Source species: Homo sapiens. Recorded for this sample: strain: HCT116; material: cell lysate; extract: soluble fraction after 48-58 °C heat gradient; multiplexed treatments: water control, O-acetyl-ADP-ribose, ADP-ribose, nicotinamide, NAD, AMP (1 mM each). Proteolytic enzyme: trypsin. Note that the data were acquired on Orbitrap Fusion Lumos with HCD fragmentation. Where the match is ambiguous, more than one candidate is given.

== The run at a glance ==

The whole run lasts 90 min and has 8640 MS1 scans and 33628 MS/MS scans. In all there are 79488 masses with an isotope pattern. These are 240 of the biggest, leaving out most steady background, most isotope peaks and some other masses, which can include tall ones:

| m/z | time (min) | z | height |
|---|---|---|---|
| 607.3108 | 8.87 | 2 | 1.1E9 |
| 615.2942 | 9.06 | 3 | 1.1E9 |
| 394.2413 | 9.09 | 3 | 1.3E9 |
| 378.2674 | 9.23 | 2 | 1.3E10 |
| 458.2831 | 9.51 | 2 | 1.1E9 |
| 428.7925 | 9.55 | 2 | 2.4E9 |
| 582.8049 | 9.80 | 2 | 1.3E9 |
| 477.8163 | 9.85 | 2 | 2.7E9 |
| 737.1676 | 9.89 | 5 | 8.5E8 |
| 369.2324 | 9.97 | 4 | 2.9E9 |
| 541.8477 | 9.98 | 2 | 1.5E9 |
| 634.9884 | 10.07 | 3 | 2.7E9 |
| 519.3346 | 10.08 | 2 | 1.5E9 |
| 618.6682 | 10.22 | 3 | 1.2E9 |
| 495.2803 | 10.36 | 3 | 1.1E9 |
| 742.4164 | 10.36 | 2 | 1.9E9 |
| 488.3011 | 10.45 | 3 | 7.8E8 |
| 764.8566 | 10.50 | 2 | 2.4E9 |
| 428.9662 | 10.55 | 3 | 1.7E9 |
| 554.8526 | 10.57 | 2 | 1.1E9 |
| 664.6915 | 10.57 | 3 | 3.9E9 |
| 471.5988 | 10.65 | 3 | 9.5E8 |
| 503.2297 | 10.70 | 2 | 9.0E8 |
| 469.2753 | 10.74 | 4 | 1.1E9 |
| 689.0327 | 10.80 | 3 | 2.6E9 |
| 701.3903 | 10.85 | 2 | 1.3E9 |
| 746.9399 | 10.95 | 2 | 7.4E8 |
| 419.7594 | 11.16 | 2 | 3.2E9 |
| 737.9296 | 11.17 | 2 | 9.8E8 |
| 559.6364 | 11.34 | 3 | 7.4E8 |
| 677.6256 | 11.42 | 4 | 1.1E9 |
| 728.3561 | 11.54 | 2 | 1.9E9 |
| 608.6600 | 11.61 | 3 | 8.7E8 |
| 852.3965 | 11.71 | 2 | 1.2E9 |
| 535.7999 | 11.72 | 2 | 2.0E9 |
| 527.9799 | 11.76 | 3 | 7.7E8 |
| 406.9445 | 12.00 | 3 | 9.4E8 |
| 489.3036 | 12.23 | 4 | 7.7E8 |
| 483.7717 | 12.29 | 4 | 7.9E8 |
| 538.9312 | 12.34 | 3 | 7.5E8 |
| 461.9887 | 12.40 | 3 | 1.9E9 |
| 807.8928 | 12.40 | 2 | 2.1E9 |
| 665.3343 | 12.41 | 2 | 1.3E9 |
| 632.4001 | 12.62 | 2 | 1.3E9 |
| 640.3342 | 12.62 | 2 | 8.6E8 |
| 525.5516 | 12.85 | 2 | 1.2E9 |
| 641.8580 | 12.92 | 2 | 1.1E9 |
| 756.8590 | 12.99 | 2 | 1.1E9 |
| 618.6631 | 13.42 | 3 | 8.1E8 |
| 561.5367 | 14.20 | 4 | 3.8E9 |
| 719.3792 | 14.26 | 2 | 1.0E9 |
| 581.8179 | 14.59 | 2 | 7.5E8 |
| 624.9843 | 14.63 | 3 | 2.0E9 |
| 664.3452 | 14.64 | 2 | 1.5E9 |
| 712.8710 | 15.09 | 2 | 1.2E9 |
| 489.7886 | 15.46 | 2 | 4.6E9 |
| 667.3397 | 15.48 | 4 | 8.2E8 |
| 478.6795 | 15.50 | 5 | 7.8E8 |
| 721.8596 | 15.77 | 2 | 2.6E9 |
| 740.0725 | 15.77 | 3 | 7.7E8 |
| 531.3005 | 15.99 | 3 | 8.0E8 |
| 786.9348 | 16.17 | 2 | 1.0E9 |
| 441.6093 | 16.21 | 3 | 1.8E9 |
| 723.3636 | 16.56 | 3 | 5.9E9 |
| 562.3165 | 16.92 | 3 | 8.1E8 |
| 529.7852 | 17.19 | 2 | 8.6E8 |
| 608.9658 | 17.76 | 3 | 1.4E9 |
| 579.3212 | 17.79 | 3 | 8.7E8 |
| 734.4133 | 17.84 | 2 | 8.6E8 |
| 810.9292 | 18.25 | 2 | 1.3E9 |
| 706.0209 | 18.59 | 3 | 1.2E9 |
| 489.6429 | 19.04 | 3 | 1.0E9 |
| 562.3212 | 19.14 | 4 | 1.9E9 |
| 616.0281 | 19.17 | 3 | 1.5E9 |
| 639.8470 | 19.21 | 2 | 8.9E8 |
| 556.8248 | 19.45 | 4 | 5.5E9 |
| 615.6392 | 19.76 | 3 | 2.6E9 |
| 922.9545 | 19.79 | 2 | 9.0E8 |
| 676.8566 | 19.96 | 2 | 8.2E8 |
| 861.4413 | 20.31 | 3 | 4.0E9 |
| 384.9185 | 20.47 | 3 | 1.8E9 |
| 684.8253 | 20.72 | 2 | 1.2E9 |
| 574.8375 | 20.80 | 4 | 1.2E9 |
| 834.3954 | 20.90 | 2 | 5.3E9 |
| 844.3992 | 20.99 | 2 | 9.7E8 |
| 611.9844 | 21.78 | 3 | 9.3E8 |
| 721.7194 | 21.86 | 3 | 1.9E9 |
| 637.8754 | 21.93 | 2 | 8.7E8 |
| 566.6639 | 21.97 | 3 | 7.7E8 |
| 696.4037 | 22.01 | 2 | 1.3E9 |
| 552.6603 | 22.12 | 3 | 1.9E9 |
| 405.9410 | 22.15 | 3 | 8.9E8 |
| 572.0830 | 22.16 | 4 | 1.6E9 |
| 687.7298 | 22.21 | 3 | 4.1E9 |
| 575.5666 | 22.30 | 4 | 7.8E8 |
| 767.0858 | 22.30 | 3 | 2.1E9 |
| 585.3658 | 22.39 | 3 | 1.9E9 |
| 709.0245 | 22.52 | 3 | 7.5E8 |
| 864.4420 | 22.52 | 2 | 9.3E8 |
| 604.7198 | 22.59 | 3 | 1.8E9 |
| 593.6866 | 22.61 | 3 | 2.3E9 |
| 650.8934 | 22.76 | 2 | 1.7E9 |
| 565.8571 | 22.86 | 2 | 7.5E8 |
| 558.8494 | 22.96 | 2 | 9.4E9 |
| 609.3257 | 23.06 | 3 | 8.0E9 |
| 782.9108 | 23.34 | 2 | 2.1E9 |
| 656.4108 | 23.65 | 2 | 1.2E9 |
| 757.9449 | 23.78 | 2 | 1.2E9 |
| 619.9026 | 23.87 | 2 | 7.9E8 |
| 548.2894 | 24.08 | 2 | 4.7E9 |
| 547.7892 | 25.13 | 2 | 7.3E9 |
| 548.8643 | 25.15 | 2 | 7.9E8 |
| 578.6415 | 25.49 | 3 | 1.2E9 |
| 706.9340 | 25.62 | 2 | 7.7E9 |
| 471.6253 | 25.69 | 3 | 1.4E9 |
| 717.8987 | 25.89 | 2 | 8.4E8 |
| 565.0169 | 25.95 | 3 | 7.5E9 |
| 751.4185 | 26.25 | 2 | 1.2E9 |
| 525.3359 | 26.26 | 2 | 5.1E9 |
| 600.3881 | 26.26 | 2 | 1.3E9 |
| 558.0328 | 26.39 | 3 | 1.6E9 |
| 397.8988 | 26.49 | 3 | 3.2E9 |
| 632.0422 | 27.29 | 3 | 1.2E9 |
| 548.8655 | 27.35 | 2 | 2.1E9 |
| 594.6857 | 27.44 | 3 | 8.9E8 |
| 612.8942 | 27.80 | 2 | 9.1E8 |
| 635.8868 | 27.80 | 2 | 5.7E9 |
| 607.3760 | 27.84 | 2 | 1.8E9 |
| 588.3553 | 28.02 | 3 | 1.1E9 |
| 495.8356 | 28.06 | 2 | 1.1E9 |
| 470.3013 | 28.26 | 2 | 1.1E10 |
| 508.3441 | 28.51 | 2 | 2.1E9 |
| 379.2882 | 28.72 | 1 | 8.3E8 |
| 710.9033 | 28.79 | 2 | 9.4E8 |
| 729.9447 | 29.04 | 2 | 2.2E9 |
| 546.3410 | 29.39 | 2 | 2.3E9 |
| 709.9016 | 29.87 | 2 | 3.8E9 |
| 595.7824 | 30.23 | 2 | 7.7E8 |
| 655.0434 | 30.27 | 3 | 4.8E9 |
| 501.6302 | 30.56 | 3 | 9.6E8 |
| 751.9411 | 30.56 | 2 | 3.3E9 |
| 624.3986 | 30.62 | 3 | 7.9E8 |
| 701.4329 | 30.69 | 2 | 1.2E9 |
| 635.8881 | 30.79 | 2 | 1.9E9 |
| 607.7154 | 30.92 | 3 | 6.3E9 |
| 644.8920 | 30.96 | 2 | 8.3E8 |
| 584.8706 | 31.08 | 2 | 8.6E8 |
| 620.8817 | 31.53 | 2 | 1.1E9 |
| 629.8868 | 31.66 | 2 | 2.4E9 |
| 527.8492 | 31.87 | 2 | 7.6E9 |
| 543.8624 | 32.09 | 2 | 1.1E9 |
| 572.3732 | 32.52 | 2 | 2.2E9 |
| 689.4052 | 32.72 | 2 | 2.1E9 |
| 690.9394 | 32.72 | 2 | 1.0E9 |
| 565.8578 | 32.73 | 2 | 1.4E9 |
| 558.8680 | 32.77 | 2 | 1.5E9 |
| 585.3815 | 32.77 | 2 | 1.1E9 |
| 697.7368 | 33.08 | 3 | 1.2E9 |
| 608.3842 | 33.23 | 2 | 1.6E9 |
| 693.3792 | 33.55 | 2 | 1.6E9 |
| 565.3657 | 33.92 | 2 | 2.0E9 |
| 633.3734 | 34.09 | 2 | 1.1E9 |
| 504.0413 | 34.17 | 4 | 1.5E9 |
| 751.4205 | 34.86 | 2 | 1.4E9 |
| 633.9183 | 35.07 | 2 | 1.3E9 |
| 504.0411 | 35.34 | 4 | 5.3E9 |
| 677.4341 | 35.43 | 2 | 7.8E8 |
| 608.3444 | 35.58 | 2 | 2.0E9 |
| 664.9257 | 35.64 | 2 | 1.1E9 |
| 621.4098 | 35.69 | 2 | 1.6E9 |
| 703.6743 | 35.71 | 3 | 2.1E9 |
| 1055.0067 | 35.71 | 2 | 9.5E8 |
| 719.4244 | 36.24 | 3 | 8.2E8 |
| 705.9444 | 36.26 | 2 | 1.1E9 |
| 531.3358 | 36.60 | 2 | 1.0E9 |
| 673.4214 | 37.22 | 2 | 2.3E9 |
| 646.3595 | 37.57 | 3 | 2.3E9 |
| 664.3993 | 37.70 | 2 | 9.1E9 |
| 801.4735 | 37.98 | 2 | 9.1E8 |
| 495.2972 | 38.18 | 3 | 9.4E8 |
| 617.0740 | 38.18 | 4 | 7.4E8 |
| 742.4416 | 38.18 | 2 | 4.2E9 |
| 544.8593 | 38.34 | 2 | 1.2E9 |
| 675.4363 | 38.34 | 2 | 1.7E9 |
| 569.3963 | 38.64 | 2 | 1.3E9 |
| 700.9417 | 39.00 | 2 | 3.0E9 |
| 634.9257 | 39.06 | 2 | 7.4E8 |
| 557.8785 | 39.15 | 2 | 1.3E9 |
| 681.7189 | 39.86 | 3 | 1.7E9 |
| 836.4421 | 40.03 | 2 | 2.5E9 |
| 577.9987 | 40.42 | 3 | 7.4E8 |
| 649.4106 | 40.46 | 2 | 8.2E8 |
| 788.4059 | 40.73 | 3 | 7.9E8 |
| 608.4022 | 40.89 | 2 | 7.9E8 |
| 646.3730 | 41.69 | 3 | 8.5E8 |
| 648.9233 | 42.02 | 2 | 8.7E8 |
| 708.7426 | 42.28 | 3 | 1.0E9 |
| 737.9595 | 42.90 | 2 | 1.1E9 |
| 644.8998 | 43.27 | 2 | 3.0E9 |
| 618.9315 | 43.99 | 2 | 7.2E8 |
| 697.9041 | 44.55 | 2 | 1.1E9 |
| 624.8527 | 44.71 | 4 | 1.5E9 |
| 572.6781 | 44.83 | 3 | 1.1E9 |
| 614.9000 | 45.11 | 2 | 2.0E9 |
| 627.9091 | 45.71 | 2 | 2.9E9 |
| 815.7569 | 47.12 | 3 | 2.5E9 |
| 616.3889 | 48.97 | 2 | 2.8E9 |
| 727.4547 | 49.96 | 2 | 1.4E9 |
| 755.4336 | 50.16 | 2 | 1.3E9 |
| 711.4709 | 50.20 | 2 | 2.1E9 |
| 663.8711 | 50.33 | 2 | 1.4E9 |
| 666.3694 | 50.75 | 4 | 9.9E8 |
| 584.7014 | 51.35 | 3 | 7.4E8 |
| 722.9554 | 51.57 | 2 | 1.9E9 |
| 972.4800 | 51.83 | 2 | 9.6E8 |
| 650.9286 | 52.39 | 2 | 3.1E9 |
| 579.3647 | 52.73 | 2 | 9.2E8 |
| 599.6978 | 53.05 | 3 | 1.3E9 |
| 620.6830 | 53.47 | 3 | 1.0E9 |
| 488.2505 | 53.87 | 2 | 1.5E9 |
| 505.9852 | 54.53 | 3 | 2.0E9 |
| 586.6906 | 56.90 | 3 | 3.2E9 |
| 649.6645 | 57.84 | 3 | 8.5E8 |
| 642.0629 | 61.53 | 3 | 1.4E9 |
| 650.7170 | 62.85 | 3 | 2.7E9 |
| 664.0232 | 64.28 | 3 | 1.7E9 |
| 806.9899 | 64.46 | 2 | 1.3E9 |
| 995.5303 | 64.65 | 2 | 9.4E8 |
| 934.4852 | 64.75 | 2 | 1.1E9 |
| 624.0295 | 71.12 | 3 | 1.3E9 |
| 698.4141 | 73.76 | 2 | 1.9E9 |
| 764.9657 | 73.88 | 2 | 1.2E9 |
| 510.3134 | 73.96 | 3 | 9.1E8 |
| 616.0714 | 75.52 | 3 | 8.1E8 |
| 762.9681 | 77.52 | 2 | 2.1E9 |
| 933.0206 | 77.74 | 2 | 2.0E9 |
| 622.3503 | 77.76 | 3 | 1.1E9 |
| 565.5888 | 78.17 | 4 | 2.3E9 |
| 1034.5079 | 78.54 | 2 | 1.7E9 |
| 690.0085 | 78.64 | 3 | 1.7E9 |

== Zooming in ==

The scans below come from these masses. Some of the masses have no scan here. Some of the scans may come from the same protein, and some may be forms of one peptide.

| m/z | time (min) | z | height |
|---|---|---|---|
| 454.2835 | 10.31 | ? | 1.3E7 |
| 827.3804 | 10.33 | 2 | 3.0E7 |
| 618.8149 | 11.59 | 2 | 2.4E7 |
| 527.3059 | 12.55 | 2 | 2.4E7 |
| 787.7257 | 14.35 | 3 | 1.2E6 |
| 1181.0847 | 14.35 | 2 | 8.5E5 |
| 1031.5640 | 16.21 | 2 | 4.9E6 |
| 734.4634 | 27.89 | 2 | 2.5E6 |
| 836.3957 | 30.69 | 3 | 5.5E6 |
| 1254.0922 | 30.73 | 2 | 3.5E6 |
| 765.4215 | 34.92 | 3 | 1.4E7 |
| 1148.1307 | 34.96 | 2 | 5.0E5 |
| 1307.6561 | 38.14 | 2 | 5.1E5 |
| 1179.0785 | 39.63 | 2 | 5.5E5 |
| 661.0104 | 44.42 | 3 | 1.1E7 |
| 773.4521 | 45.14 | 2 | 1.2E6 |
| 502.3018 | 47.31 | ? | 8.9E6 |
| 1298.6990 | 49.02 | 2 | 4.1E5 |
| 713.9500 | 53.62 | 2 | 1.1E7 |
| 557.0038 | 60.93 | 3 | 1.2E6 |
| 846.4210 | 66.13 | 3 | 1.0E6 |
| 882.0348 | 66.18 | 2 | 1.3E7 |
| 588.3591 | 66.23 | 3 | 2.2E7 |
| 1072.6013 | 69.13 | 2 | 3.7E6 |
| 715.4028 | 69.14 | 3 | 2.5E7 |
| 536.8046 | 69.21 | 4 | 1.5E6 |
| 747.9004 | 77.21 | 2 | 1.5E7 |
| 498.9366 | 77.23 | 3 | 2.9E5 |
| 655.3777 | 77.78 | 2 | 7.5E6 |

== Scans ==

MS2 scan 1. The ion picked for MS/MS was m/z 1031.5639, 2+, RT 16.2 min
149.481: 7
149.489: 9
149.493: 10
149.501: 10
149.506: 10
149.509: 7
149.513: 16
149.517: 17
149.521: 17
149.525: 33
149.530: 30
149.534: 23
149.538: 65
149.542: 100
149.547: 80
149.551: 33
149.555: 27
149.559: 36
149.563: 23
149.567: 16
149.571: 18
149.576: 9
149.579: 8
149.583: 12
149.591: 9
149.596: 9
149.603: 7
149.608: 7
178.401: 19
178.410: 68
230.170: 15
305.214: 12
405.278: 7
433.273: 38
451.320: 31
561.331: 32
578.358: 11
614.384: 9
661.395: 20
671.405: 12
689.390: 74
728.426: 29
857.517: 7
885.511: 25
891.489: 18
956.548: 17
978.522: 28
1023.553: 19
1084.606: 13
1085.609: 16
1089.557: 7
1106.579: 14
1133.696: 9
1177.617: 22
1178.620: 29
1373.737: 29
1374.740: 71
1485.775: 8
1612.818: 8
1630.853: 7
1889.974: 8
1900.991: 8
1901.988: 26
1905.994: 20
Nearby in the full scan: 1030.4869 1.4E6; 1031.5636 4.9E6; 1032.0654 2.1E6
Annotated peaks:
  451.320 y1 +K(+304.21)
  614.384 y2 +Y
  671.405 y3 +G
  728.426 y4 +G
  891.489 y5 +Y
  978.522 y6 +S
  1106.579 y7 +Q
  1177.617 y8 +A
  1373.737 y10 +PV
  433.273 b1 +(+304.21)-Q
  561.331 b2 +Q
  689.390 b3 +Q
  885.511 b5 +PV
  956.548 b6 +A
  1084.606 b7 +Q
  1089.557 y7-NH3
  1612.818 y12-NH3
  405.278 a1
  661.395 a3
  857.517 a5
  305.214 cleaved tag
  1085.609 b7 iso1
  1178.620 y8 iso1
Interpretation: (+304.21)-QQQPVAQSYGGYK(+304.21)
Posterior probability: 99%
Other candidates: none close
Source protein: LIM and SH3 domain protein 1 (LASP1, Q14847)

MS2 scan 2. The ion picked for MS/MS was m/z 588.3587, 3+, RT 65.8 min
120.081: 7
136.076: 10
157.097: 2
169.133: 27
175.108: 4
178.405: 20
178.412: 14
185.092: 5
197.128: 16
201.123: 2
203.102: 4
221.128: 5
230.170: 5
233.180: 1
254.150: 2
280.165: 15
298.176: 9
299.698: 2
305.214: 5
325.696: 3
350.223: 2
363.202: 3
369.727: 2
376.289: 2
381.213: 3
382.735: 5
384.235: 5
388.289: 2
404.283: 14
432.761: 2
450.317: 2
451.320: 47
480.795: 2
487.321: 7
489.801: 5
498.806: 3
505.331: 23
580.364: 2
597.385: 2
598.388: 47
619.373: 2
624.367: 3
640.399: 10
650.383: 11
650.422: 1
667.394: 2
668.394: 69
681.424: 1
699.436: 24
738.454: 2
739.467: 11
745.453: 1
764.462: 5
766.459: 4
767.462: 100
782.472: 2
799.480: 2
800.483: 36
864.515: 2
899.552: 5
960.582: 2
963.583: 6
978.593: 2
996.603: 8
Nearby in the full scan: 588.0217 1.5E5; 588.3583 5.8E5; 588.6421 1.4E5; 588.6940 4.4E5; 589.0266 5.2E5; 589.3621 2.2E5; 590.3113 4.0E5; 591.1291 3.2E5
Annotated peaks:
  451.320 y1 +K(+304.21)
  598.388 y2 +F
  299.698 y2++
  699.436 y3 +T
  350.223 y3++
  800.483 y4 +T
  899.552 y5 +V
  996.603 y6 +P
  498.806 y6++
  404.283 b1 +(+304.21)-V
  505.331 b2 +T
  668.394 b3 +Y
  767.462 b4 +V
  864.515 b5 +P
  963.583 b6 +V
  681.424 y3-H2O
  782.472 y4-H2O
  978.593 y6-H2O
  489.801 y6-H2O++
  487.321 b2-H2O
  650.383 b3-H2O
  376.289 a1
  640.399 a3
  739.467 a4
  169.133 int VP-CO
  175.108 int TT-CO
  185.092 int TT-H2O
  197.128 int VP
  201.123 int VT
  203.102 int TT
  280.165 int PVT-H2O
  298.176 int PVT
  120.081 immonium F
  136.076 immonium Y
  305.214 cleaved tag
Interpretation: (+304.21)-VTYVPVTTFK(+304.21)
Posterior probability: 99%
Other candidates: none close
Source protein: Large ribosomal subunit protein eL31 (RPL31, P62899)

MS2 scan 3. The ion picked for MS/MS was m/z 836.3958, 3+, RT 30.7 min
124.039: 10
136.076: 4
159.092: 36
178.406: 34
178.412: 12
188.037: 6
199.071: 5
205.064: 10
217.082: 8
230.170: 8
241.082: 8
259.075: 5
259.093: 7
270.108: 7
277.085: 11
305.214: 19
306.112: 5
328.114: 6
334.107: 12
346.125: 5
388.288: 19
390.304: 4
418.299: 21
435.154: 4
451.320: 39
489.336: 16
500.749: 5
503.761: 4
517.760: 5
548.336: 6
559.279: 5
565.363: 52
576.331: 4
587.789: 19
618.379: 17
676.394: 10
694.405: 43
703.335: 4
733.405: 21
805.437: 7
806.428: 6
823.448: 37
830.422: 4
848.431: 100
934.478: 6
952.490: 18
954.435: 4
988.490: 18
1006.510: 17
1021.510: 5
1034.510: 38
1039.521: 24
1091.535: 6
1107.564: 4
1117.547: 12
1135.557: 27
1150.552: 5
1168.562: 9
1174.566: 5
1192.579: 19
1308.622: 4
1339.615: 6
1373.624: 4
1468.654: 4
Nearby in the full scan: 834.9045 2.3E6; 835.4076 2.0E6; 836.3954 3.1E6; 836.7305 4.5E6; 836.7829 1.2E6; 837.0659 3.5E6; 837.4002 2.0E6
Annotated peaks:
  451.320 y1 +K(+304.21)
  565.363 y2 +N
  694.405 y3 +E
  823.448 y4 +E
  952.490 y5 +E
  1039.521 y6 +S
  1168.562 y7 +E
  418.299 b1 +(+304.21)-L
  489.336 b2 +A
  618.379 b3 +E
  733.405 b4 +D
  848.431 b5 +D
  1034.510 b6 +W
  1135.557 b7 +T
  1192.579 b8 +G
  1339.615 b9 +M(+15.99)
  1468.654 b10 +E
  548.336 y2-NH3
  676.394 y3-H2O
  805.437 y4-H2O
  806.428 y4-NH3
  934.478 y5-H2O
  1021.510 y6-H2O
  1150.552 y7-H2O
  1308.622 y9-CH4SO
  830.422 b5-H2O
  1117.547 b7-H2O
  1174.566 b8-H2O
  390.304 a1
  1006.510 a6
  1107.564 a7
  199.071 int ES-H2O
  205.064 int GM(+15.99)
  217.082 int ES
  241.082 int EE-H2O
  259.075 int M(+15.99)E-H2O
  259.093 int EE
  277.085 int M(+15.99)E
  306.112 int TGM(+15.99)
  328.114 int ESE-H2O
  334.107 int GM(+15.99)E
  346.125 int ESE
  435.154 int TGM(+15.99)E
  159.092 immonium W
  305.214 cleaved tag
Interpretation: (+304.21)-LAEDDWTGM(+15.99)ESEEENK(+304.21)
Posterior probability: 99%
Other candidates: none close
Source protein: Snurportin-1 (SNUPN, O95149)

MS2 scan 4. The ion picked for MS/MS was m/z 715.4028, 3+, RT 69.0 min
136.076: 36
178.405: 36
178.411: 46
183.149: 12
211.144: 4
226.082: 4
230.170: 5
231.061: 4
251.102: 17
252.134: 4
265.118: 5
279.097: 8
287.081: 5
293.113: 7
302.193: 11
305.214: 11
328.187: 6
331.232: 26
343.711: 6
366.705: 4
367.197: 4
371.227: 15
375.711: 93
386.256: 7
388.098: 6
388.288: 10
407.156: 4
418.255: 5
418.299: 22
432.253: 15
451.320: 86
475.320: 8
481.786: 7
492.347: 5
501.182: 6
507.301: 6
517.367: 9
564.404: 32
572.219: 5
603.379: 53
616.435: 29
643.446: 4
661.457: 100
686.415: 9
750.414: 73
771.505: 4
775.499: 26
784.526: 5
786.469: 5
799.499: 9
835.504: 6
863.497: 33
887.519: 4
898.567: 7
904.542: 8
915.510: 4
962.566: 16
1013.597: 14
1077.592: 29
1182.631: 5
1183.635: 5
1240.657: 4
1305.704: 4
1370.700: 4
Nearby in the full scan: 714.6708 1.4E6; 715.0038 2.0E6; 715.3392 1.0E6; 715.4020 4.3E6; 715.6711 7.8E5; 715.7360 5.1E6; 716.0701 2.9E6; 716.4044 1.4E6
Annotated peaks:
  451.320 y1 +K(+304.21)
  564.404 y2 +L
  661.457 y3 +P
  331.232 y3++
  775.499 y4 +N
  904.542 y5 +E
  1182.631 y7 +DY
  418.299 b1 +(+304.21)-L
  475.320 b2 +G
  603.379 b3 +Q
  750.414 b4 +M(+15.99)
  863.497 b5 +I
  962.566 b6 +V
  1077.592 b7 +D
  1240.657 b8 +Y
  643.446 y3-H2O
  887.519 y5-NH3
  686.415 b4-CH4SO
  799.499 b5-CH4SO
  898.567 b6-CH4SO
  1013.597 b7-CH4SO
  1305.704 b9-CH4SO
  835.504 a5
  183.149 int PL-CO
  211.144 int PL
  251.102 int DY-CO
  265.118 int YE-CO
  279.097 int DY
  293.113 int YE
  328.187 int IVD
  407.156 int YEN
  136.076 immonium Y
  305.214 cleaved tag
  1183.635 y7 iso1
Interpretation: (+304.21)-LGQM(+15.99)IVDYENPLK(+304.21)
Posterior probability: 99%
Other candidates: none close
Source protein: Nck-associated protein 1 (NCKAP1, Q9Y2A7)

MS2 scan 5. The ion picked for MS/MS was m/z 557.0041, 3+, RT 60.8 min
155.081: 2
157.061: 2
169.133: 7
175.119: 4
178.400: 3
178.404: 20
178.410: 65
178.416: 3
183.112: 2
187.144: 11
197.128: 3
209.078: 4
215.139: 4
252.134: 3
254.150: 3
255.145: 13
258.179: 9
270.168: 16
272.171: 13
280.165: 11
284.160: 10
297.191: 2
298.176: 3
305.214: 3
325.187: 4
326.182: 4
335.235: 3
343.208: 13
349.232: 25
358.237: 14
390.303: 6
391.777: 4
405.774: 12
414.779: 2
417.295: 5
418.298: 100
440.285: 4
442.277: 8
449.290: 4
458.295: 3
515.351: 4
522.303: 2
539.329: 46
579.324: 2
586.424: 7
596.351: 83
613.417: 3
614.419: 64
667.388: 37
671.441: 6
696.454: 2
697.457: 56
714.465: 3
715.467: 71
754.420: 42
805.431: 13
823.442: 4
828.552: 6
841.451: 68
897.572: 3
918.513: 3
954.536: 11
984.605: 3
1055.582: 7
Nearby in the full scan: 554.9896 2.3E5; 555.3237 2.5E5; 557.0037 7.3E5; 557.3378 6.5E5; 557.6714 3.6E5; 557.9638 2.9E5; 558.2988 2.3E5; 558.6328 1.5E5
Annotated peaks:
  175.119 y1 +R
  272.171 y2 +P
  343.208 y3 +A
  442.277 y4 +V
  539.329 y5 +P
  270.168 y5++
  596.351 y6 +G
  667.388 y7 +A
  754.420 y8 +S
  841.451 y9 +S
  954.536 y10 +L
  1055.582 y11 +T
  418.298 b1 +(+304.21)-L
  515.351 b2 +P
  614.419 b3 +V
  715.467 b4 +T
  828.552 b5 +L
  255.145 y2-NH3
  326.182 y3-NH3
  522.303 y5-NH3
  579.324 y6-NH3
  823.442 y9-H2O
  697.457 b4-H2O
  897.572 b6-H2O
  984.605 b7-H2O
  390.303 a1
  586.424 a3
  155.081 int GP
  169.133 int PV-CO
  187.144 int TL-CO
  197.128 int PV
  215.139 int TL
  254.150 int GPV
  280.165 int PVT-H2O
  298.176 int PVT
  325.187 int AGPV
  305.214 cleaved tag
Interpretation: (+304.21)-LPVTLSSAGPVAPR
Posterior probability: 99%
Other candidates: none close
Source protein: Paladin (PALD1, Q9ULE6)

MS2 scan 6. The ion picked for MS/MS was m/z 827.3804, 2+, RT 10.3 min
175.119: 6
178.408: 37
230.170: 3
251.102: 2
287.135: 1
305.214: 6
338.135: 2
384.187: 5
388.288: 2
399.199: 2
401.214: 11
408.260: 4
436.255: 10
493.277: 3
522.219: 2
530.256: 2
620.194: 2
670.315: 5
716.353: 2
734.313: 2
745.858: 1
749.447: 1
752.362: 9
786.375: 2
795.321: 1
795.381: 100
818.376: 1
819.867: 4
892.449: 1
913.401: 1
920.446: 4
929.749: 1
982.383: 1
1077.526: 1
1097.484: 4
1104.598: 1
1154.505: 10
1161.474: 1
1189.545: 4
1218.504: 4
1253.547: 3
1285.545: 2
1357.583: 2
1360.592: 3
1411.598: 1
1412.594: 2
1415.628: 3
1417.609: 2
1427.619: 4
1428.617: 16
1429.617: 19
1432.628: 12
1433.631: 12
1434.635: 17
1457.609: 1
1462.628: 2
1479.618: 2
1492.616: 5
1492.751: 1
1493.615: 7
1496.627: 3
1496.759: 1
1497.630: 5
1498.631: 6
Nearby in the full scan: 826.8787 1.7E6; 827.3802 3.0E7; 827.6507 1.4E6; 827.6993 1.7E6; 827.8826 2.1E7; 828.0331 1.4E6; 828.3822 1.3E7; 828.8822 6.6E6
Annotated peaks:
  175.119 y1 +R
  401.214 y3 +PE
  530.256 y4 +E
  734.313 y6 +GM(+15.99)
  1161.474 y11
  1218.504 y12 +G
  436.255 b1 +(+304.21)-M
  493.277 b2 +G
  920.446 b7
  1253.547 b10 +GM(+15.99)E
  287.135 y2-NH3
  384.187 y3-NH3
  670.315 y6-CH4SO
  913.401 y9-CH4SO
  1097.484 y11-CH4SO
  1154.505 y12-CH4SO
  1189.545 b10-CH4SO
  408.260 a1
  892.449 a7
  795.381 precursor-CH4SO++
  818.376 precursor-H2O++
  305.214 cleaved tag
Interpretation: (+304.21)-MGPSGGEGM(+15.99)EPER
Posterior probability: 99%
Other candidates: none close
Source protein: LIM and SH3 domain protein 1 (LASP1, Q14847)

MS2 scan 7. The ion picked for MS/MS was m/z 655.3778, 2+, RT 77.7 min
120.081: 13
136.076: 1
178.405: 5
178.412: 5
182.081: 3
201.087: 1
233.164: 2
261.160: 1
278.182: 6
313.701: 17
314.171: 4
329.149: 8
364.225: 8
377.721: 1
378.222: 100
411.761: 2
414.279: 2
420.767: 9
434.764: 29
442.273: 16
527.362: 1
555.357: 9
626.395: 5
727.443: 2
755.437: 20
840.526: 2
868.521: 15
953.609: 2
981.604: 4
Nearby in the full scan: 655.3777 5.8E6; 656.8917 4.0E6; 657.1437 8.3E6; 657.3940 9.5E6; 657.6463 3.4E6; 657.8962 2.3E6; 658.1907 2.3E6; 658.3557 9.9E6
Annotated peaks:
  182.081 y1 +Y
  329.149 y2 +F
  442.273 b1 +(+304.21)-H
  555.357 b2 +I
  626.395 b3 +A
  755.437 b4 +E
  378.222 b4++
  868.521 b5 +L
  434.764 b5++
  981.604 b6 +I
  414.279 a1
  527.362 a2
  727.443 a4
  840.526 a5
  953.609 a6
  201.087 int AE
  233.164 int IF-CO
  261.160 int IF
  314.171 int IAE
  120.081 immonium F
  136.076 immonium Y
Interpretation: (+304.21)-HIAELIFY
Posterior probability: 99%
Other candidates: none close
Source protein: Nck-associated protein 1 (NCKAP1, Q9Y2A7)

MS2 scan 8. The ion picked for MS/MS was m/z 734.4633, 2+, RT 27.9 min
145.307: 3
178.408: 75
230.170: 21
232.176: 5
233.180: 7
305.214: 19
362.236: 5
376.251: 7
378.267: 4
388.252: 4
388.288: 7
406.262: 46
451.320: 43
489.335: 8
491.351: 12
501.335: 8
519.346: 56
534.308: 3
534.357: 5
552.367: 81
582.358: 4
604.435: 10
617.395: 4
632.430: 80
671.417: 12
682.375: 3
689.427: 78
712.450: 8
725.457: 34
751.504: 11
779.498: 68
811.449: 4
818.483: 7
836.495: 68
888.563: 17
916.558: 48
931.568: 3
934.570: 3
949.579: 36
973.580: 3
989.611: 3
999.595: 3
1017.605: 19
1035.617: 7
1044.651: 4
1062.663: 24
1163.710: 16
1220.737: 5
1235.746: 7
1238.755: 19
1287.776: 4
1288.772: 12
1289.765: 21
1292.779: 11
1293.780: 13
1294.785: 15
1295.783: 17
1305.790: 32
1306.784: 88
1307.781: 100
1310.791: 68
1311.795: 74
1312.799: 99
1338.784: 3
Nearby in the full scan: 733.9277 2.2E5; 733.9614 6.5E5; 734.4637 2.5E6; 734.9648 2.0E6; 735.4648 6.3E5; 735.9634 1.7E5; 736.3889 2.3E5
Annotated peaks:
  451.320 y1 +K(+304.21)
  552.367 y2 +T
  689.427 y3 +H
  836.495 y4 +F
  949.579 y5 +I
  1062.663 y6 +I
  406.262 b1 +(+304.21)-T
  519.346 b2 +I
  632.430 b3 +I
  779.498 b4 +F
  916.558 b5 +H
  1017.605 b6 +T
  534.357 y2-H2O
  671.417 y3-H2O
  818.483 y4-H2O
  931.568 y5-H2O
  1044.651 y6-H2O
  501.335 b2-H2O
  999.595 b6-H2O
  378.267 a1
  491.351 a2
  604.435 a3
  751.504 a4
  888.563 a5
  989.611 a6
  725.457 precursor-H2O++
  305.214 cleaved tag
Interpretation: (+304.21)-TIIFHTK(+304.21)
Posterior probability: 99%
Other candidates: none close
Source protein: Nck-associated protein 1 (NCKAP1, Q9Y2A7)

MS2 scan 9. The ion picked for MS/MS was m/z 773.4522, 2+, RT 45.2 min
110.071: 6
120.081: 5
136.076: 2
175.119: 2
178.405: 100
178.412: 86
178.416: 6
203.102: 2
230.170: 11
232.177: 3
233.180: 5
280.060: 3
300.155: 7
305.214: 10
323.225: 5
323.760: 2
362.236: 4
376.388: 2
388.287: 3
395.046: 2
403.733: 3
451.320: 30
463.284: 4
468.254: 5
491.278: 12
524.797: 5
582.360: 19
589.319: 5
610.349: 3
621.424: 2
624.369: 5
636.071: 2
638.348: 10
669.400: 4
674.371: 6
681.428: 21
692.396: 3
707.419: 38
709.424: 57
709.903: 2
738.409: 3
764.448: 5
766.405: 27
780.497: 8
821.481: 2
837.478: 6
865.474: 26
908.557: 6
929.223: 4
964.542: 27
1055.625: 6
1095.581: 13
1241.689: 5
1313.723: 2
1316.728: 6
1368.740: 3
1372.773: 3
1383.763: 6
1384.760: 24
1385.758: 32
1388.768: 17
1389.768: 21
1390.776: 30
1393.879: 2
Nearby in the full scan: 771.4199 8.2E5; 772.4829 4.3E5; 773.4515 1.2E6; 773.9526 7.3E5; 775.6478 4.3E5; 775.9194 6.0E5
Annotated peaks:
  451.320 y1 +K(+304.21)
  582.360 y2 +M
  681.428 y3 +V
  780.497 y4 +V
  908.557 y5 +Q
  1055.625 y6 +F
  362.236 b1 +(+304.21)-G
  491.278 b2 +E
  638.348 b3 +F
  766.405 b4 +Q
  865.474 b5 +V
  964.542 b6 +V
  1095.581 b7 +M
  463.284 a2
  610.349 a3
  738.409 a4
  837.478 a5
  764.448 precursor-H2O++
  120.081 immonium F
  305.214 cleaved tag
Interpretation: (+304.21)-GEFQVVMK(+304.21)
Posterior probability: 99%
Other candidates: none close
Source protein: Paladin (PALD1, Q9ULE6)

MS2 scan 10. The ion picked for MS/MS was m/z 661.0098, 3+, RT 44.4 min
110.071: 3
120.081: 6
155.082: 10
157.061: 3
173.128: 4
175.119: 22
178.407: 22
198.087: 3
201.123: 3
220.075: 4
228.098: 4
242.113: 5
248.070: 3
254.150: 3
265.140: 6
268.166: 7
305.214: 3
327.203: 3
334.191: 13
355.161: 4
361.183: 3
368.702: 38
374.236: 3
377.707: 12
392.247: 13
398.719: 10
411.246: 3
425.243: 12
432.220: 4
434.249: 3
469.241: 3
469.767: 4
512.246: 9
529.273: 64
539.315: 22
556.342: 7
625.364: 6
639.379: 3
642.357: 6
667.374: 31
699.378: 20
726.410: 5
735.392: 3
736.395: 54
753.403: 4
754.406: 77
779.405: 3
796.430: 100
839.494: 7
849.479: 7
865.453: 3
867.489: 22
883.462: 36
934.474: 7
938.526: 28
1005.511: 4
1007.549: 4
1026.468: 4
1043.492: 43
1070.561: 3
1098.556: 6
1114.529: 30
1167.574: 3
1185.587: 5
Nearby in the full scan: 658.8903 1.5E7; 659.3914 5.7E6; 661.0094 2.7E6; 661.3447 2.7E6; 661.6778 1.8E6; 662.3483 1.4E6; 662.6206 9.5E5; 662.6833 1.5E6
Annotated peaks:
  175.119 y1 +R
  361.183 y3 +AD
  432.220 y4 +A
  529.273 y5 +P
  265.140 y5++
  642.357 y6 +L
  699.378 y7 +G
  796.430 y8 +P
  398.719 y8++
  883.462 y9 +S
  1043.492 y10 +C(+57.02)
  1114.529 y11 +A
  392.247 b1 +(+304.21)-S
  539.315 b2 +F
  667.374 b3 +Q
  754.406 b4 +S
  867.489 b5 +L
  938.526 b6 +A
  1098.556 b7 +C(+57.02)
  1185.587 b8 +S
  512.246 y5-NH3
  779.405 y8-NH3
  865.453 y9-H2O
  1026.468 y10-NH3
  736.395 b4-H2O
  849.479 b5-H2O
  1167.574 b8-H2O
  639.379 a3
  726.410 a4
  839.494 a5
  1070.561 a7
  155.082 int PG
  173.128 int SL-CO
  201.123 int SL
  220.075 int C(+57.02)S-CO
  242.113 int SPG
  248.070 int C(+57.02)S
  268.166 int PGL
  355.161 int PAAD
  120.081 immonium F
  305.214 cleaved tag
Interpretation: (+304.21)-SFQSLAC(+57.02)SPGLPAADR
Posterior probability: 99%
Other candidates: none close
Source protein: PDZ and LIM domain protein 2 (PDLIM2, Q96JY6)

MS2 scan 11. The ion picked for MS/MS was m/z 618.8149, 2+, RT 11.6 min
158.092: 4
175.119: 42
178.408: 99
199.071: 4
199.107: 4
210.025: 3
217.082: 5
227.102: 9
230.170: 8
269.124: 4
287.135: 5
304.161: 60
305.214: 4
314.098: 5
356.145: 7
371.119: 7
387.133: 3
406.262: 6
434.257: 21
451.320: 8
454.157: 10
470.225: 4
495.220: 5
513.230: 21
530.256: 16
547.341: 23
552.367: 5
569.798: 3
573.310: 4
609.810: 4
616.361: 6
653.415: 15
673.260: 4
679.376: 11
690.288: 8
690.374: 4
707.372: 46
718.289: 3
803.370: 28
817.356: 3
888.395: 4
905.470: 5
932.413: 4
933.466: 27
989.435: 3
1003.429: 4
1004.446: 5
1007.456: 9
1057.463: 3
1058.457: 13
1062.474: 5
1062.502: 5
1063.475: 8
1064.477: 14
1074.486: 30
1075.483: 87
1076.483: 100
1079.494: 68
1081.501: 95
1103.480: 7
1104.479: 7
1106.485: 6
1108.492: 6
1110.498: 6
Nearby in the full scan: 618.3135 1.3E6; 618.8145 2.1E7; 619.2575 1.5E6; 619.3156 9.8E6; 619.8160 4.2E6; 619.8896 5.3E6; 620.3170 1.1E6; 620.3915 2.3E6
Annotated peaks:
  175.119 y1 +R
  304.161 y2 +E
  530.256 y4 +PE
  690.288 y5 +C(+57.02)
  803.370 y6 +L
  434.257 b1 +(+304.21)-E
  547.341 b2 +L
  707.372 b3 +C(+57.02)
  933.466 b5 +PE
  1062.502 b6 +E
  158.092 y1-NH3
  287.135 y2-NH3
  513.230 y4-NH3
  673.260 y5-NH3
  406.262 a1
  679.376 a3
  905.470 a5
  609.810 precursor-H2O++
  356.145 int PEE
  387.133 int C(+57.02)PE
  305.214 cleaved tag
Interpretation: (+304.21)-ELC(+57.02)PEER
Posterior probability: 95%
Other candidates: none close
Source protein: Nck-associated protein 1 (NCKAP1, Q9Y2A7)

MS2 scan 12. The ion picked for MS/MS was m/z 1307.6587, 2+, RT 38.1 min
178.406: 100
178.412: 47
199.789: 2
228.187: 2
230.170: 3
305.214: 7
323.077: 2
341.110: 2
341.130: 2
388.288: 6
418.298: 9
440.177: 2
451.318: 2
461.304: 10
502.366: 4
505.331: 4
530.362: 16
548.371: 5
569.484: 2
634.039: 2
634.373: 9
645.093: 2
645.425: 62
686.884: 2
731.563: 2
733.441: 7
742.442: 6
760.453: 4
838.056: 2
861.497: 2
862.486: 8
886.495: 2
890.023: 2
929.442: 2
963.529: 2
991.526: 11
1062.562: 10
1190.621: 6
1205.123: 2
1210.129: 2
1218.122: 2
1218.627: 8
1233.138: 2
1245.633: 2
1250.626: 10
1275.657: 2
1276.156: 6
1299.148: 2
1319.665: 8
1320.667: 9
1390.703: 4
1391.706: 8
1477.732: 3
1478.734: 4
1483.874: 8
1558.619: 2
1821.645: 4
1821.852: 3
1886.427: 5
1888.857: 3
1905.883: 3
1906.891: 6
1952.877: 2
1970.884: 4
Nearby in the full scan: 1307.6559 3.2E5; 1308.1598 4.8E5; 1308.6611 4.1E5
Annotated peaks:
  548.371 y2 +K(+304.21)P
  645.425 y3 +P
  760.453 y4 +D
  861.497 y5 +T
  418.298 b1 +(+304.21)-L
  505.331 b2 +S
  634.373 b3 +E
  733.441 b4 +V
  862.486 b5 +E
  991.526 b6 +E
  1062.562 b7 +A
  1190.621 b8 +Q
  1319.665 b9 +E
  1390.703 b10 +A
  1477.732 b11 +S
  530.362 y2-H2O
  742.442 y4-H2O
  1905.883 b15-CH4SO
  963.529 a6
  1275.657 precursor-CH4SO++
  1299.148 precursor-NH3++
  305.214 cleaved tag
  1320.667 b9 iso1
  1478.734 b11 iso1
  1906.891 b15-CH4SO iso1
Interpretation: (+304.21)-LSEVEEAQEASM(+15.99)ETDPK(+304.21)P
Posterior probability: 99%
Other candidates: none close
Source protein: THO complex subunit 7 (THOC7, Q6I9Y2)

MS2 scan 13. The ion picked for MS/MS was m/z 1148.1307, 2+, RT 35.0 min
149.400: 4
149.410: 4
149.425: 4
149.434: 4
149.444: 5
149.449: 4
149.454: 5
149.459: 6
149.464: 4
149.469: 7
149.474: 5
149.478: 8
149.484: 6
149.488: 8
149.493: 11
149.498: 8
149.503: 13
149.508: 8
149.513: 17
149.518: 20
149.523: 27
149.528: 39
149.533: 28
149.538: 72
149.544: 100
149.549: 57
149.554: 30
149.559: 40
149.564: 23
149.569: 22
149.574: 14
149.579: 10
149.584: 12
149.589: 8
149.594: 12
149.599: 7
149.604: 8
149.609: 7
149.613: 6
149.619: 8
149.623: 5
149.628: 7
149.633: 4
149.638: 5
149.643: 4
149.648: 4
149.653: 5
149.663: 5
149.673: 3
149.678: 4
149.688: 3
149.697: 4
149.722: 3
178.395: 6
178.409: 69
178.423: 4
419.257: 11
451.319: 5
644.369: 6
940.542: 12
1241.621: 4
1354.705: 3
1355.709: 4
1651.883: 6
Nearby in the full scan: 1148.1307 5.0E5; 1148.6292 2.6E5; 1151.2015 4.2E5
Annotated peaks:
  451.319 y1 +K(+304.21)
  940.542 y5
  419.257 b1 +(+304.21)-N
  644.369 b3 +PQ
  1241.621 b8
  1354.705 b9 +L
  1355.709 b9 iso1
Interpretation: (+304.21)-NPQPSHFELPTYQK(+304.21) selected as M+1
Posterior probability: 30%
Other candidates: none close
Source protein: Nonsense-mediated mRNA decay factor SMG8 (SMG8, Q8ND04), if the peptide is right

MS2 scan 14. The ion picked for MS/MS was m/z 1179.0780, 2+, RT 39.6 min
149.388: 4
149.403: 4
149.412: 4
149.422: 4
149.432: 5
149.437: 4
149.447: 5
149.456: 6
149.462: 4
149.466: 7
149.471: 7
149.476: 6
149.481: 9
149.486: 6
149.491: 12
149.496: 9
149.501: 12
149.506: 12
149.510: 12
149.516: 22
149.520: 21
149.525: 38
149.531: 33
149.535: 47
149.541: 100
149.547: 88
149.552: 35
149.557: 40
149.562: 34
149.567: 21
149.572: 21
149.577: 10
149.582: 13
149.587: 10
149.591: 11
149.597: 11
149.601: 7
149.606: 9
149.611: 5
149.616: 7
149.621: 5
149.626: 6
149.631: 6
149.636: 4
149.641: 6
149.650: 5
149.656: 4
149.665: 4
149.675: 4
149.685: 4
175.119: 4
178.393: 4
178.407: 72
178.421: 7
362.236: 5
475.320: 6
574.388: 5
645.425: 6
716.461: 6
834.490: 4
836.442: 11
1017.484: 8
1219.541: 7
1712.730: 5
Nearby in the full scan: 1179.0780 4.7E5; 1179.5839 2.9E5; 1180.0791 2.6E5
Annotated peaks:
  175.119 y1 +R
  1017.484 y8
  1219.541 y10 +SD
  1712.730 y15
  362.236 b1 +(+304.21)-G
  475.320 b2 +L
  574.388 b3 +V
  645.425 b4 +A
  716.461 b5 +A
Interpretation: (+304.21)-GLVAAYSGDSDNEEELVER
Posterior probability: 90%
Other candidates: none close
Source protein: RNA-binding protein 5 (RBM5, P52756)

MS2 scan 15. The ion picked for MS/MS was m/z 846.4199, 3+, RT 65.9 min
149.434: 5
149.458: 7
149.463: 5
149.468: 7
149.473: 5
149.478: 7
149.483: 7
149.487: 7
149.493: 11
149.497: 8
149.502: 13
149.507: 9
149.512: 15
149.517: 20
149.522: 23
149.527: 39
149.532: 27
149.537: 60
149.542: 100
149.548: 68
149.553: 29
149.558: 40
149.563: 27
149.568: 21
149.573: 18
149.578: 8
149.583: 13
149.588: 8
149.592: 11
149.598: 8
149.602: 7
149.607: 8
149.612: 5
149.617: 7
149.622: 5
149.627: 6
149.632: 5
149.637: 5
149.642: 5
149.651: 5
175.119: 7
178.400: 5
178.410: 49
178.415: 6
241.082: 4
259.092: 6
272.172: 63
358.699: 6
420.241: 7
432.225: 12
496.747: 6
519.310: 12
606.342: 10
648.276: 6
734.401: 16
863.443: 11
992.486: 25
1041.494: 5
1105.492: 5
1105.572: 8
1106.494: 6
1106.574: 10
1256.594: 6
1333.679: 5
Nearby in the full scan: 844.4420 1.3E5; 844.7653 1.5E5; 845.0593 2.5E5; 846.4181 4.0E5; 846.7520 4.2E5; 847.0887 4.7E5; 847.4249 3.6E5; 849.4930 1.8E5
Annotated peaks:
  175.119 y1 +R
  272.172 y2 +P
  648.276 y5 +NM(+15.99)D
  1105.492 y9
  420.241 b1 +(+304.21)-D
  519.310 b2 +V
  606.342 b3 +S
  734.401 b4 +Q
  863.443 b5 +E
  992.486 b6 +E
  1105.572 b7 +L
  1333.679 b9 +LD
  1041.494 y9-CH4SO
  1106.494 y9 iso1
  1106.574 b7 iso1
Interpretation: (+304.21)-DVSQEELLDVTDQLNM(+15.99)DPR
Posterior probability: 99%
Other candidates: none close
Source protein: Bifunctional methylenetetrahydrofolate dehydrogenase/cyclohydrolase 2, mitochondrial (MTHFD2L, Q9H903)

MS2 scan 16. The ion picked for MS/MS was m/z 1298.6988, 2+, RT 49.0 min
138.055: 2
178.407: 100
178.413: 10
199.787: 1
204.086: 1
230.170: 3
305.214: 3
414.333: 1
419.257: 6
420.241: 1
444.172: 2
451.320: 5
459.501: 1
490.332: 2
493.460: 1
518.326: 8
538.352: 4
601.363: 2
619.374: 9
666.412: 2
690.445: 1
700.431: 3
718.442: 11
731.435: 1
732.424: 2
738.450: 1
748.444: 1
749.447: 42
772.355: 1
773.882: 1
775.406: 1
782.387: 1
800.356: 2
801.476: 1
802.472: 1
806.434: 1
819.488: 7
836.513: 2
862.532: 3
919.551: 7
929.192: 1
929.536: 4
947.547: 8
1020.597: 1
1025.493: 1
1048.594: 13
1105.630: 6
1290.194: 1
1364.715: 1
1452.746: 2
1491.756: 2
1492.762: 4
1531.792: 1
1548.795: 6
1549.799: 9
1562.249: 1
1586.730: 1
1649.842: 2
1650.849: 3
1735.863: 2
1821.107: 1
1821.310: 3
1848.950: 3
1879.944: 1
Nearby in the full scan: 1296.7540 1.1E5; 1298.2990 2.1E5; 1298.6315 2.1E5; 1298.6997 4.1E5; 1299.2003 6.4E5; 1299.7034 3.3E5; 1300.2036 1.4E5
Annotated peaks:
  451.320 y1 +K(+304.21)
  538.352 y2 +S
  749.447 y4 +PN
  862.532 y5 +L
  919.551 y6 +G
  1105.630 y7 +W
  1364.715 y10 +SGD
  1548.795 y12 +PS
  1649.842 y13 +T
  419.257 b1 +(+304.21)-N
  518.326 b2 +V
  619.374 b3 +T
  718.442 b4 +V
  819.488 b5 +T
  947.547 b6 +Q
  1048.594 b7 +T
  1491.756 b12
  731.435 y4-H2O
  732.424 y4-NH3
  601.363 b3-H2O
  700.431 b4-H2O
  801.476 b5-H2O
  929.536 b6-H2O
  490.332 a2
  690.445 a4
  1020.597 a7
  1290.194 precursor-NH3++
  444.172 int PSSGD
  305.214 cleaved tag
  1492.762 b12 iso1
  1549.799 y12 iso1
  1650.849 y13 iso1
Interpretation: (+304.21)-NVTVTQTPSSGDWGLPNSK(+304.21)
Posterior probability: 99%
Other candidates: none close
Source protein: Nuclear receptor coactivator 3 (NCOA3, Q9Y6Q9)

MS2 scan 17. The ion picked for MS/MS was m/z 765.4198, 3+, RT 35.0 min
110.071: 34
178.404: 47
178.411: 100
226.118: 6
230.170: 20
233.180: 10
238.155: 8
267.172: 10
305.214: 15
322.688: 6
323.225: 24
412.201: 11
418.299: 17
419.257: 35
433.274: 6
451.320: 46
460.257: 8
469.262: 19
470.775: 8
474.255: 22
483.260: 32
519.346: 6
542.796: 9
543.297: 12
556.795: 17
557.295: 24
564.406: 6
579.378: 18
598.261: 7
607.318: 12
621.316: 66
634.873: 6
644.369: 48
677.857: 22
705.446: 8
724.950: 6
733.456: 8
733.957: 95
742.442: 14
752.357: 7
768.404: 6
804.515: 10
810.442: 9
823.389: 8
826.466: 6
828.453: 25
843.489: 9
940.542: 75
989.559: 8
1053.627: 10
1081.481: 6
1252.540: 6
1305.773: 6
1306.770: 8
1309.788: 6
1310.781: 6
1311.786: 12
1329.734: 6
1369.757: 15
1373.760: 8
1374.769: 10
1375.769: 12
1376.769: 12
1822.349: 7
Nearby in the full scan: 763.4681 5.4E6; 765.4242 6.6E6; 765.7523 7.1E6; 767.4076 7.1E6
Annotated peaks:
  451.320 y1 +K(+304.21)
  579.378 y2 +Q
  742.442 y3 +Y
  843.489 y4 +T
  940.542 y5 +P
  470.775 y5++
  1053.627 y6 +L
  1329.734 y8 +FE
  419.257 b1 +(+304.21)-N
  644.369 b3 +PQ
  828.453 b5 +PS
  483.260 b6++ +H
  556.795 b7++ +F
  621.316 b8++ +E
  677.857 b9++ +L
  826.466 y4-NH3
  810.442 b5-H2O
  474.255 b6-H2O++
  226.118 int PQ
  598.261 int PSHFE
  110.071 immonium H
  305.214 cleaved tag
  557.295 b7++ iso1
Interpretation: (+304.21)-NPQPSHFELPTYQK(+304.21)
Posterior probability: 99%
Other candidates: none close
Source protein: Nonsense-mediated mRNA decay factor SMG8 (SMG8, Q8ND04)

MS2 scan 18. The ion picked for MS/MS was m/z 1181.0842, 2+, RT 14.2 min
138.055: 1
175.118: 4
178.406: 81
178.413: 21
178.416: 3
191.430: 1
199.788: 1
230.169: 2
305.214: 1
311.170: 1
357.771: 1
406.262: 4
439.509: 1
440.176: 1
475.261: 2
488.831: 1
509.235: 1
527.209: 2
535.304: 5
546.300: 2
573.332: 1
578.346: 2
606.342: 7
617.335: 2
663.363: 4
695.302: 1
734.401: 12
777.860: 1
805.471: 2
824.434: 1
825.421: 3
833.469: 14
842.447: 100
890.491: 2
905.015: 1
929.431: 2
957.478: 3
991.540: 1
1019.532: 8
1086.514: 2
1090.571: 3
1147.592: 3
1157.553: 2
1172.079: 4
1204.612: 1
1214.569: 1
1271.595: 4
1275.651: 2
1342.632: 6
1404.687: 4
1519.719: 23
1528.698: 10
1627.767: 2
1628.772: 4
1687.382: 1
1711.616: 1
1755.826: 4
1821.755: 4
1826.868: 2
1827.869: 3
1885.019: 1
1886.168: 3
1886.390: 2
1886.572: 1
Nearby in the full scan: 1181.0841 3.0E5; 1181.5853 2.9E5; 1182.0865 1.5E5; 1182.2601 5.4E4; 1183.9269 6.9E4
Annotated peaks:
  175.118 y1 +R
  475.261 y5
  546.300 y6 +A
  617.335 y7 +A
  842.447 y10 +PGA
  957.478 y11 +D
  1086.514 y12 +E
  1157.553 y13 +A
  1214.569 y14 +G
  1271.595 y15 +G
  1342.632 y16 +A
  1528.698 y18 +GE
  1627.767 y19 +V
  1755.826 y21 +GA
  1826.868 y22 +A
  406.262 b1 +(+304.21)-T
  535.304 b2 +E
  606.342 b3 +A
  663.363 b4 +G
  734.401 b5 +A
  833.469 b6 +V
  890.491 b7 +G
  1019.532 b8 +E
  1090.571 b9 +A
  1147.592 b10 +G
  1204.612 b11 +G
  1275.651 b12 +A
  1404.687 b13 +E
  1519.719 b14 +D
  824.434 y10-H2O
  825.421 y10-NH3
  578.346 a3
  805.471 a6
  991.540 a8
  1172.079 precursor-H2O++
  305.214 cleaved tag
  1628.772 y19 iso1
  1827.869 y22 iso1
Interpretation: (+304.21)-TEAGAVGEAGGAEDPGAAAGGSVR
Posterior probability: 99%
Other candidates: none close
Source protein: Nonsense-mediated mRNA decay factor SMG8 (SMG8, Q8ND04)

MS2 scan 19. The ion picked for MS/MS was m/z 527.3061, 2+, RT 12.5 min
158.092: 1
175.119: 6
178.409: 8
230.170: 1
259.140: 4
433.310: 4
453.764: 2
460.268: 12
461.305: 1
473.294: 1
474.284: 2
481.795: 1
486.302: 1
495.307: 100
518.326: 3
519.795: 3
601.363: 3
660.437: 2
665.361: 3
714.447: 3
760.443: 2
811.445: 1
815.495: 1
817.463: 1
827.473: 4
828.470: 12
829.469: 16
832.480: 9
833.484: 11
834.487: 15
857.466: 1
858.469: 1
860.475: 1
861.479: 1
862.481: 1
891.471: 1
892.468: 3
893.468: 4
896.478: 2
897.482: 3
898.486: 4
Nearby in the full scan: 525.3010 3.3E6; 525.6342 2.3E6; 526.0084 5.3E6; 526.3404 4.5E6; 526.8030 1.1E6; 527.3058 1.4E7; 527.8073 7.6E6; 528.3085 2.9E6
Annotated peaks:
  175.119 y1 +R
  461.305 b2 +(+304.21)-GV
  518.326 b3 +G
  665.361 b4 +M(+15.99)
  158.092 y1-NH3
  259.140 y2-NH3
  601.363 b4-CH4SO
  714.447 b5-CH4SO
  760.443 b5-H2O
  815.495 b6-CH4SO
  861.479 b6-H2O
  433.310 a2
  495.307 precursor-CH4SO++
  862.481 b6-H2O iso1
Interpretation: (+304.21)-GVGM(+15.99)LTR
Posterior probability: 90%
Other candidates: none close
Source protein: Nck-associated protein 1 (NCKAP1, Q9Y2A7)

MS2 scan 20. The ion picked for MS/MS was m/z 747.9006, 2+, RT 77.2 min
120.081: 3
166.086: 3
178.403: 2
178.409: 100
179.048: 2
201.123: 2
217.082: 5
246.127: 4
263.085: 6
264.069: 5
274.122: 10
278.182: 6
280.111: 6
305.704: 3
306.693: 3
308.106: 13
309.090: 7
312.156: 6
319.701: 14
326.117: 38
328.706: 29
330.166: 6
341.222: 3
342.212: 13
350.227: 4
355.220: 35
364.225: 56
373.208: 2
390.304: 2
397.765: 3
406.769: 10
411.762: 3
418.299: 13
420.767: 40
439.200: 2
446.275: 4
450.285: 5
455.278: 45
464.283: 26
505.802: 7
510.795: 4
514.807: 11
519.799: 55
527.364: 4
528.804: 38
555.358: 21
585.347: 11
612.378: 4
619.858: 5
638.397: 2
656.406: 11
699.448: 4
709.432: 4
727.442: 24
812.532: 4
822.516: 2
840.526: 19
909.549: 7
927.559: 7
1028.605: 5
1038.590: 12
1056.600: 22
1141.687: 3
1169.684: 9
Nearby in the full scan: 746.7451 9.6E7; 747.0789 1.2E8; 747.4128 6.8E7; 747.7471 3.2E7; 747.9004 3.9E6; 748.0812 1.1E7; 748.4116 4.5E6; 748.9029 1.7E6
Annotated peaks:
  166.086 y1 +F
  326.117 y2 +C(+57.02)
  439.200 y3 +L
  418.299 b1 +(+304.21)-L
  555.358 b2 +H
  656.406 b3 +T
  727.442 b4 +A
  840.526 b5 +L
  420.767 b5++
  927.559 b6 +S
  464.283 b6++
  1056.600 b7 +E
  528.804 b7++
  1169.684 b8 +L
  585.347 b8++
  308.106 y2-H2O
  638.397 b3-H2O
  709.432 b4-H2O
  822.516 b5-H2O
  411.762 b5-H2O++
  909.549 b6-H2O
  455.278 b6-H2O++
  1038.590 b7-H2O
  519.799 b7-H2O++
  390.304 a1
  527.364 a2
  699.448 a4
  812.532 a5
  1028.605 a7
  1141.687 a8
  201.123 int LS
  217.082 int SE
  246.127 int LC(+57.02)-CO
  274.122 int LC(+57.02)
  312.156 int LSE-H2O
  330.166 int LSE
  373.208 int TALS
  120.081 immonium F
Interpretation: (+304.21)-LHTALSELC(+57.02)F
Posterior probability: 99%
Other candidates: none close
Source protein: Nck-associated protein 1 (NCKAP1, Q9Y2A7)

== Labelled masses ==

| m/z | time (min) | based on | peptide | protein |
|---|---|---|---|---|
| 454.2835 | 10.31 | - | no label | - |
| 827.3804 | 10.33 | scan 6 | (+304.21)-MGPSGGEGM(+15.99)EPER | LASP1 |
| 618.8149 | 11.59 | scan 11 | (+304.21)-ELC(+57.02)PEER | NCKAP1 |
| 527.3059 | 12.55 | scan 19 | (+304.21)-GVGM(+15.99)LTR | NCKAP1 |
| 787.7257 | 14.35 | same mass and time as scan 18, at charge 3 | (+304.21)-TEAGAVGEAGGAEDPGAAAGGSVR | SMG8 |
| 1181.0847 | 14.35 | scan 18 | (+304.21)-TEAGAVGEAGGAEDPGAAAGGSVR | SMG8 |
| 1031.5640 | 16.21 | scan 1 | (+304.21)-QQQPVAQSYGGYK(+304.21) | LASP1 |
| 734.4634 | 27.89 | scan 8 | (+304.21)-TIIFHTK(+304.21) | NCKAP1 |
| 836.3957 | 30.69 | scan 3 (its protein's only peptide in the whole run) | (+304.21)-LAEDDWTGM(+15.99)ESEEENK(+304.21) | SNUPN (rests on one peptide) |
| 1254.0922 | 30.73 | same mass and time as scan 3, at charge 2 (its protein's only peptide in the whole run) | (+304.21)-LAEDDWTGM(+15.99)ESEEENK(+304.21) | SNUPN (rests on one peptide) |
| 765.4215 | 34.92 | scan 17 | (+304.21)-NPQPSHFELPTYQK(+304.21) | SMG8 |
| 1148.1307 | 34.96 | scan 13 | (+304.21)-NPQPSHFELPTYQK(+304.21) selected as M+1 (only a guess) | SMG8, if the peptide is right |
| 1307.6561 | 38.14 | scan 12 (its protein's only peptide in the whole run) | (+304.21)-LSEVEEAQEASM(+15.99)ETDPK(+304.21)P | THOC7 (rests on one peptide) |
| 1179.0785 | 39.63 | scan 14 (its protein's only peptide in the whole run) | (+304.21)-GLVAAYSGDSDNEEELVER | RBM5 (rests on one peptide) |
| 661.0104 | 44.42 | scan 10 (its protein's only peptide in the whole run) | (+304.21)-SFQSLAC(+57.02)SPGLPAADR | PDLIM2 (rests on one peptide) |
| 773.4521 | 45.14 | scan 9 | (+304.21)-GEFQVVMK(+304.21) | PALD1 |
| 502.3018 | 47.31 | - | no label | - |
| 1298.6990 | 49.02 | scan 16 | (+304.21)-NVTVTQTPSSGDWGLPNSK(+304.21) | NCOA3 |
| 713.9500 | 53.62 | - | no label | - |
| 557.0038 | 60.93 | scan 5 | (+304.21)-LPVTLSSAGPVAPR | PALD1 |
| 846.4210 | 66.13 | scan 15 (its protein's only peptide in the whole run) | (+304.21)-DVSQEELLDVTDQLNM(+15.99)DPR | MTHFD2L (rests on one peptide) |
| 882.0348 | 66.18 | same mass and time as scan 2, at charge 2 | (+304.21)-VTYVPVTTFK(+304.21) | RPL31 |
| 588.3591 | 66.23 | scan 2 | (+304.21)-VTYVPVTTFK(+304.21) | RPL31 |
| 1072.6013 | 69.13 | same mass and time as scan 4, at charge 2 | (+304.21)-LGQM(+15.99)IVDYENPLK(+304.21) | NCKAP1 |
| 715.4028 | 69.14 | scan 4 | (+304.21)-LGQM(+15.99)IVDYENPLK(+304.21) | NCKAP1 |
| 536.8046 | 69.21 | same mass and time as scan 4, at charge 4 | (+304.21)-LGQM(+15.99)IVDYENPLK(+304.21) | NCKAP1 |
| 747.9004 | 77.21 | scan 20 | (+304.21)-LHTALSELC(+57.02)F | NCKAP1 |
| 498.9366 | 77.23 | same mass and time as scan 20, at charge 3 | (+304.21)-LHTALSELC(+57.02)F | NCKAP1 |
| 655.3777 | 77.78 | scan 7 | (+304.21)-HIAELIFY | NCKAP1 |

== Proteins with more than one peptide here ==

- Scans 1 and 6: 2 peptides of LIM and SH3 domain protein 1 (LASP1, Q14847). These scans cover residues 131-143 and 175-187 of its 261 residues.
- Scans 4, 7, 8, 11, 19 and 20: 6 peptides of Nck-associated protein 1 (NCKAP1, Q9Y2A7). These scans cover residues 24-30, 178-190, 404-411, 518-524, 582-588 and 678-687 of its 1128 residues.
- Scans 5 and 9: 2 peptides of Paladin (PALD1, Q9ULE6). These scans cover residues 463-476 and 704-711 of its 856 residues.
- Scans 17 and 18: 2 peptides of Nonsense-mediated mRNA decay factor SMG8 (SMG8, Q8ND04). These scans cover residues 94-117 and 434-447 of its 991 residues. Scan 13 may belong here too.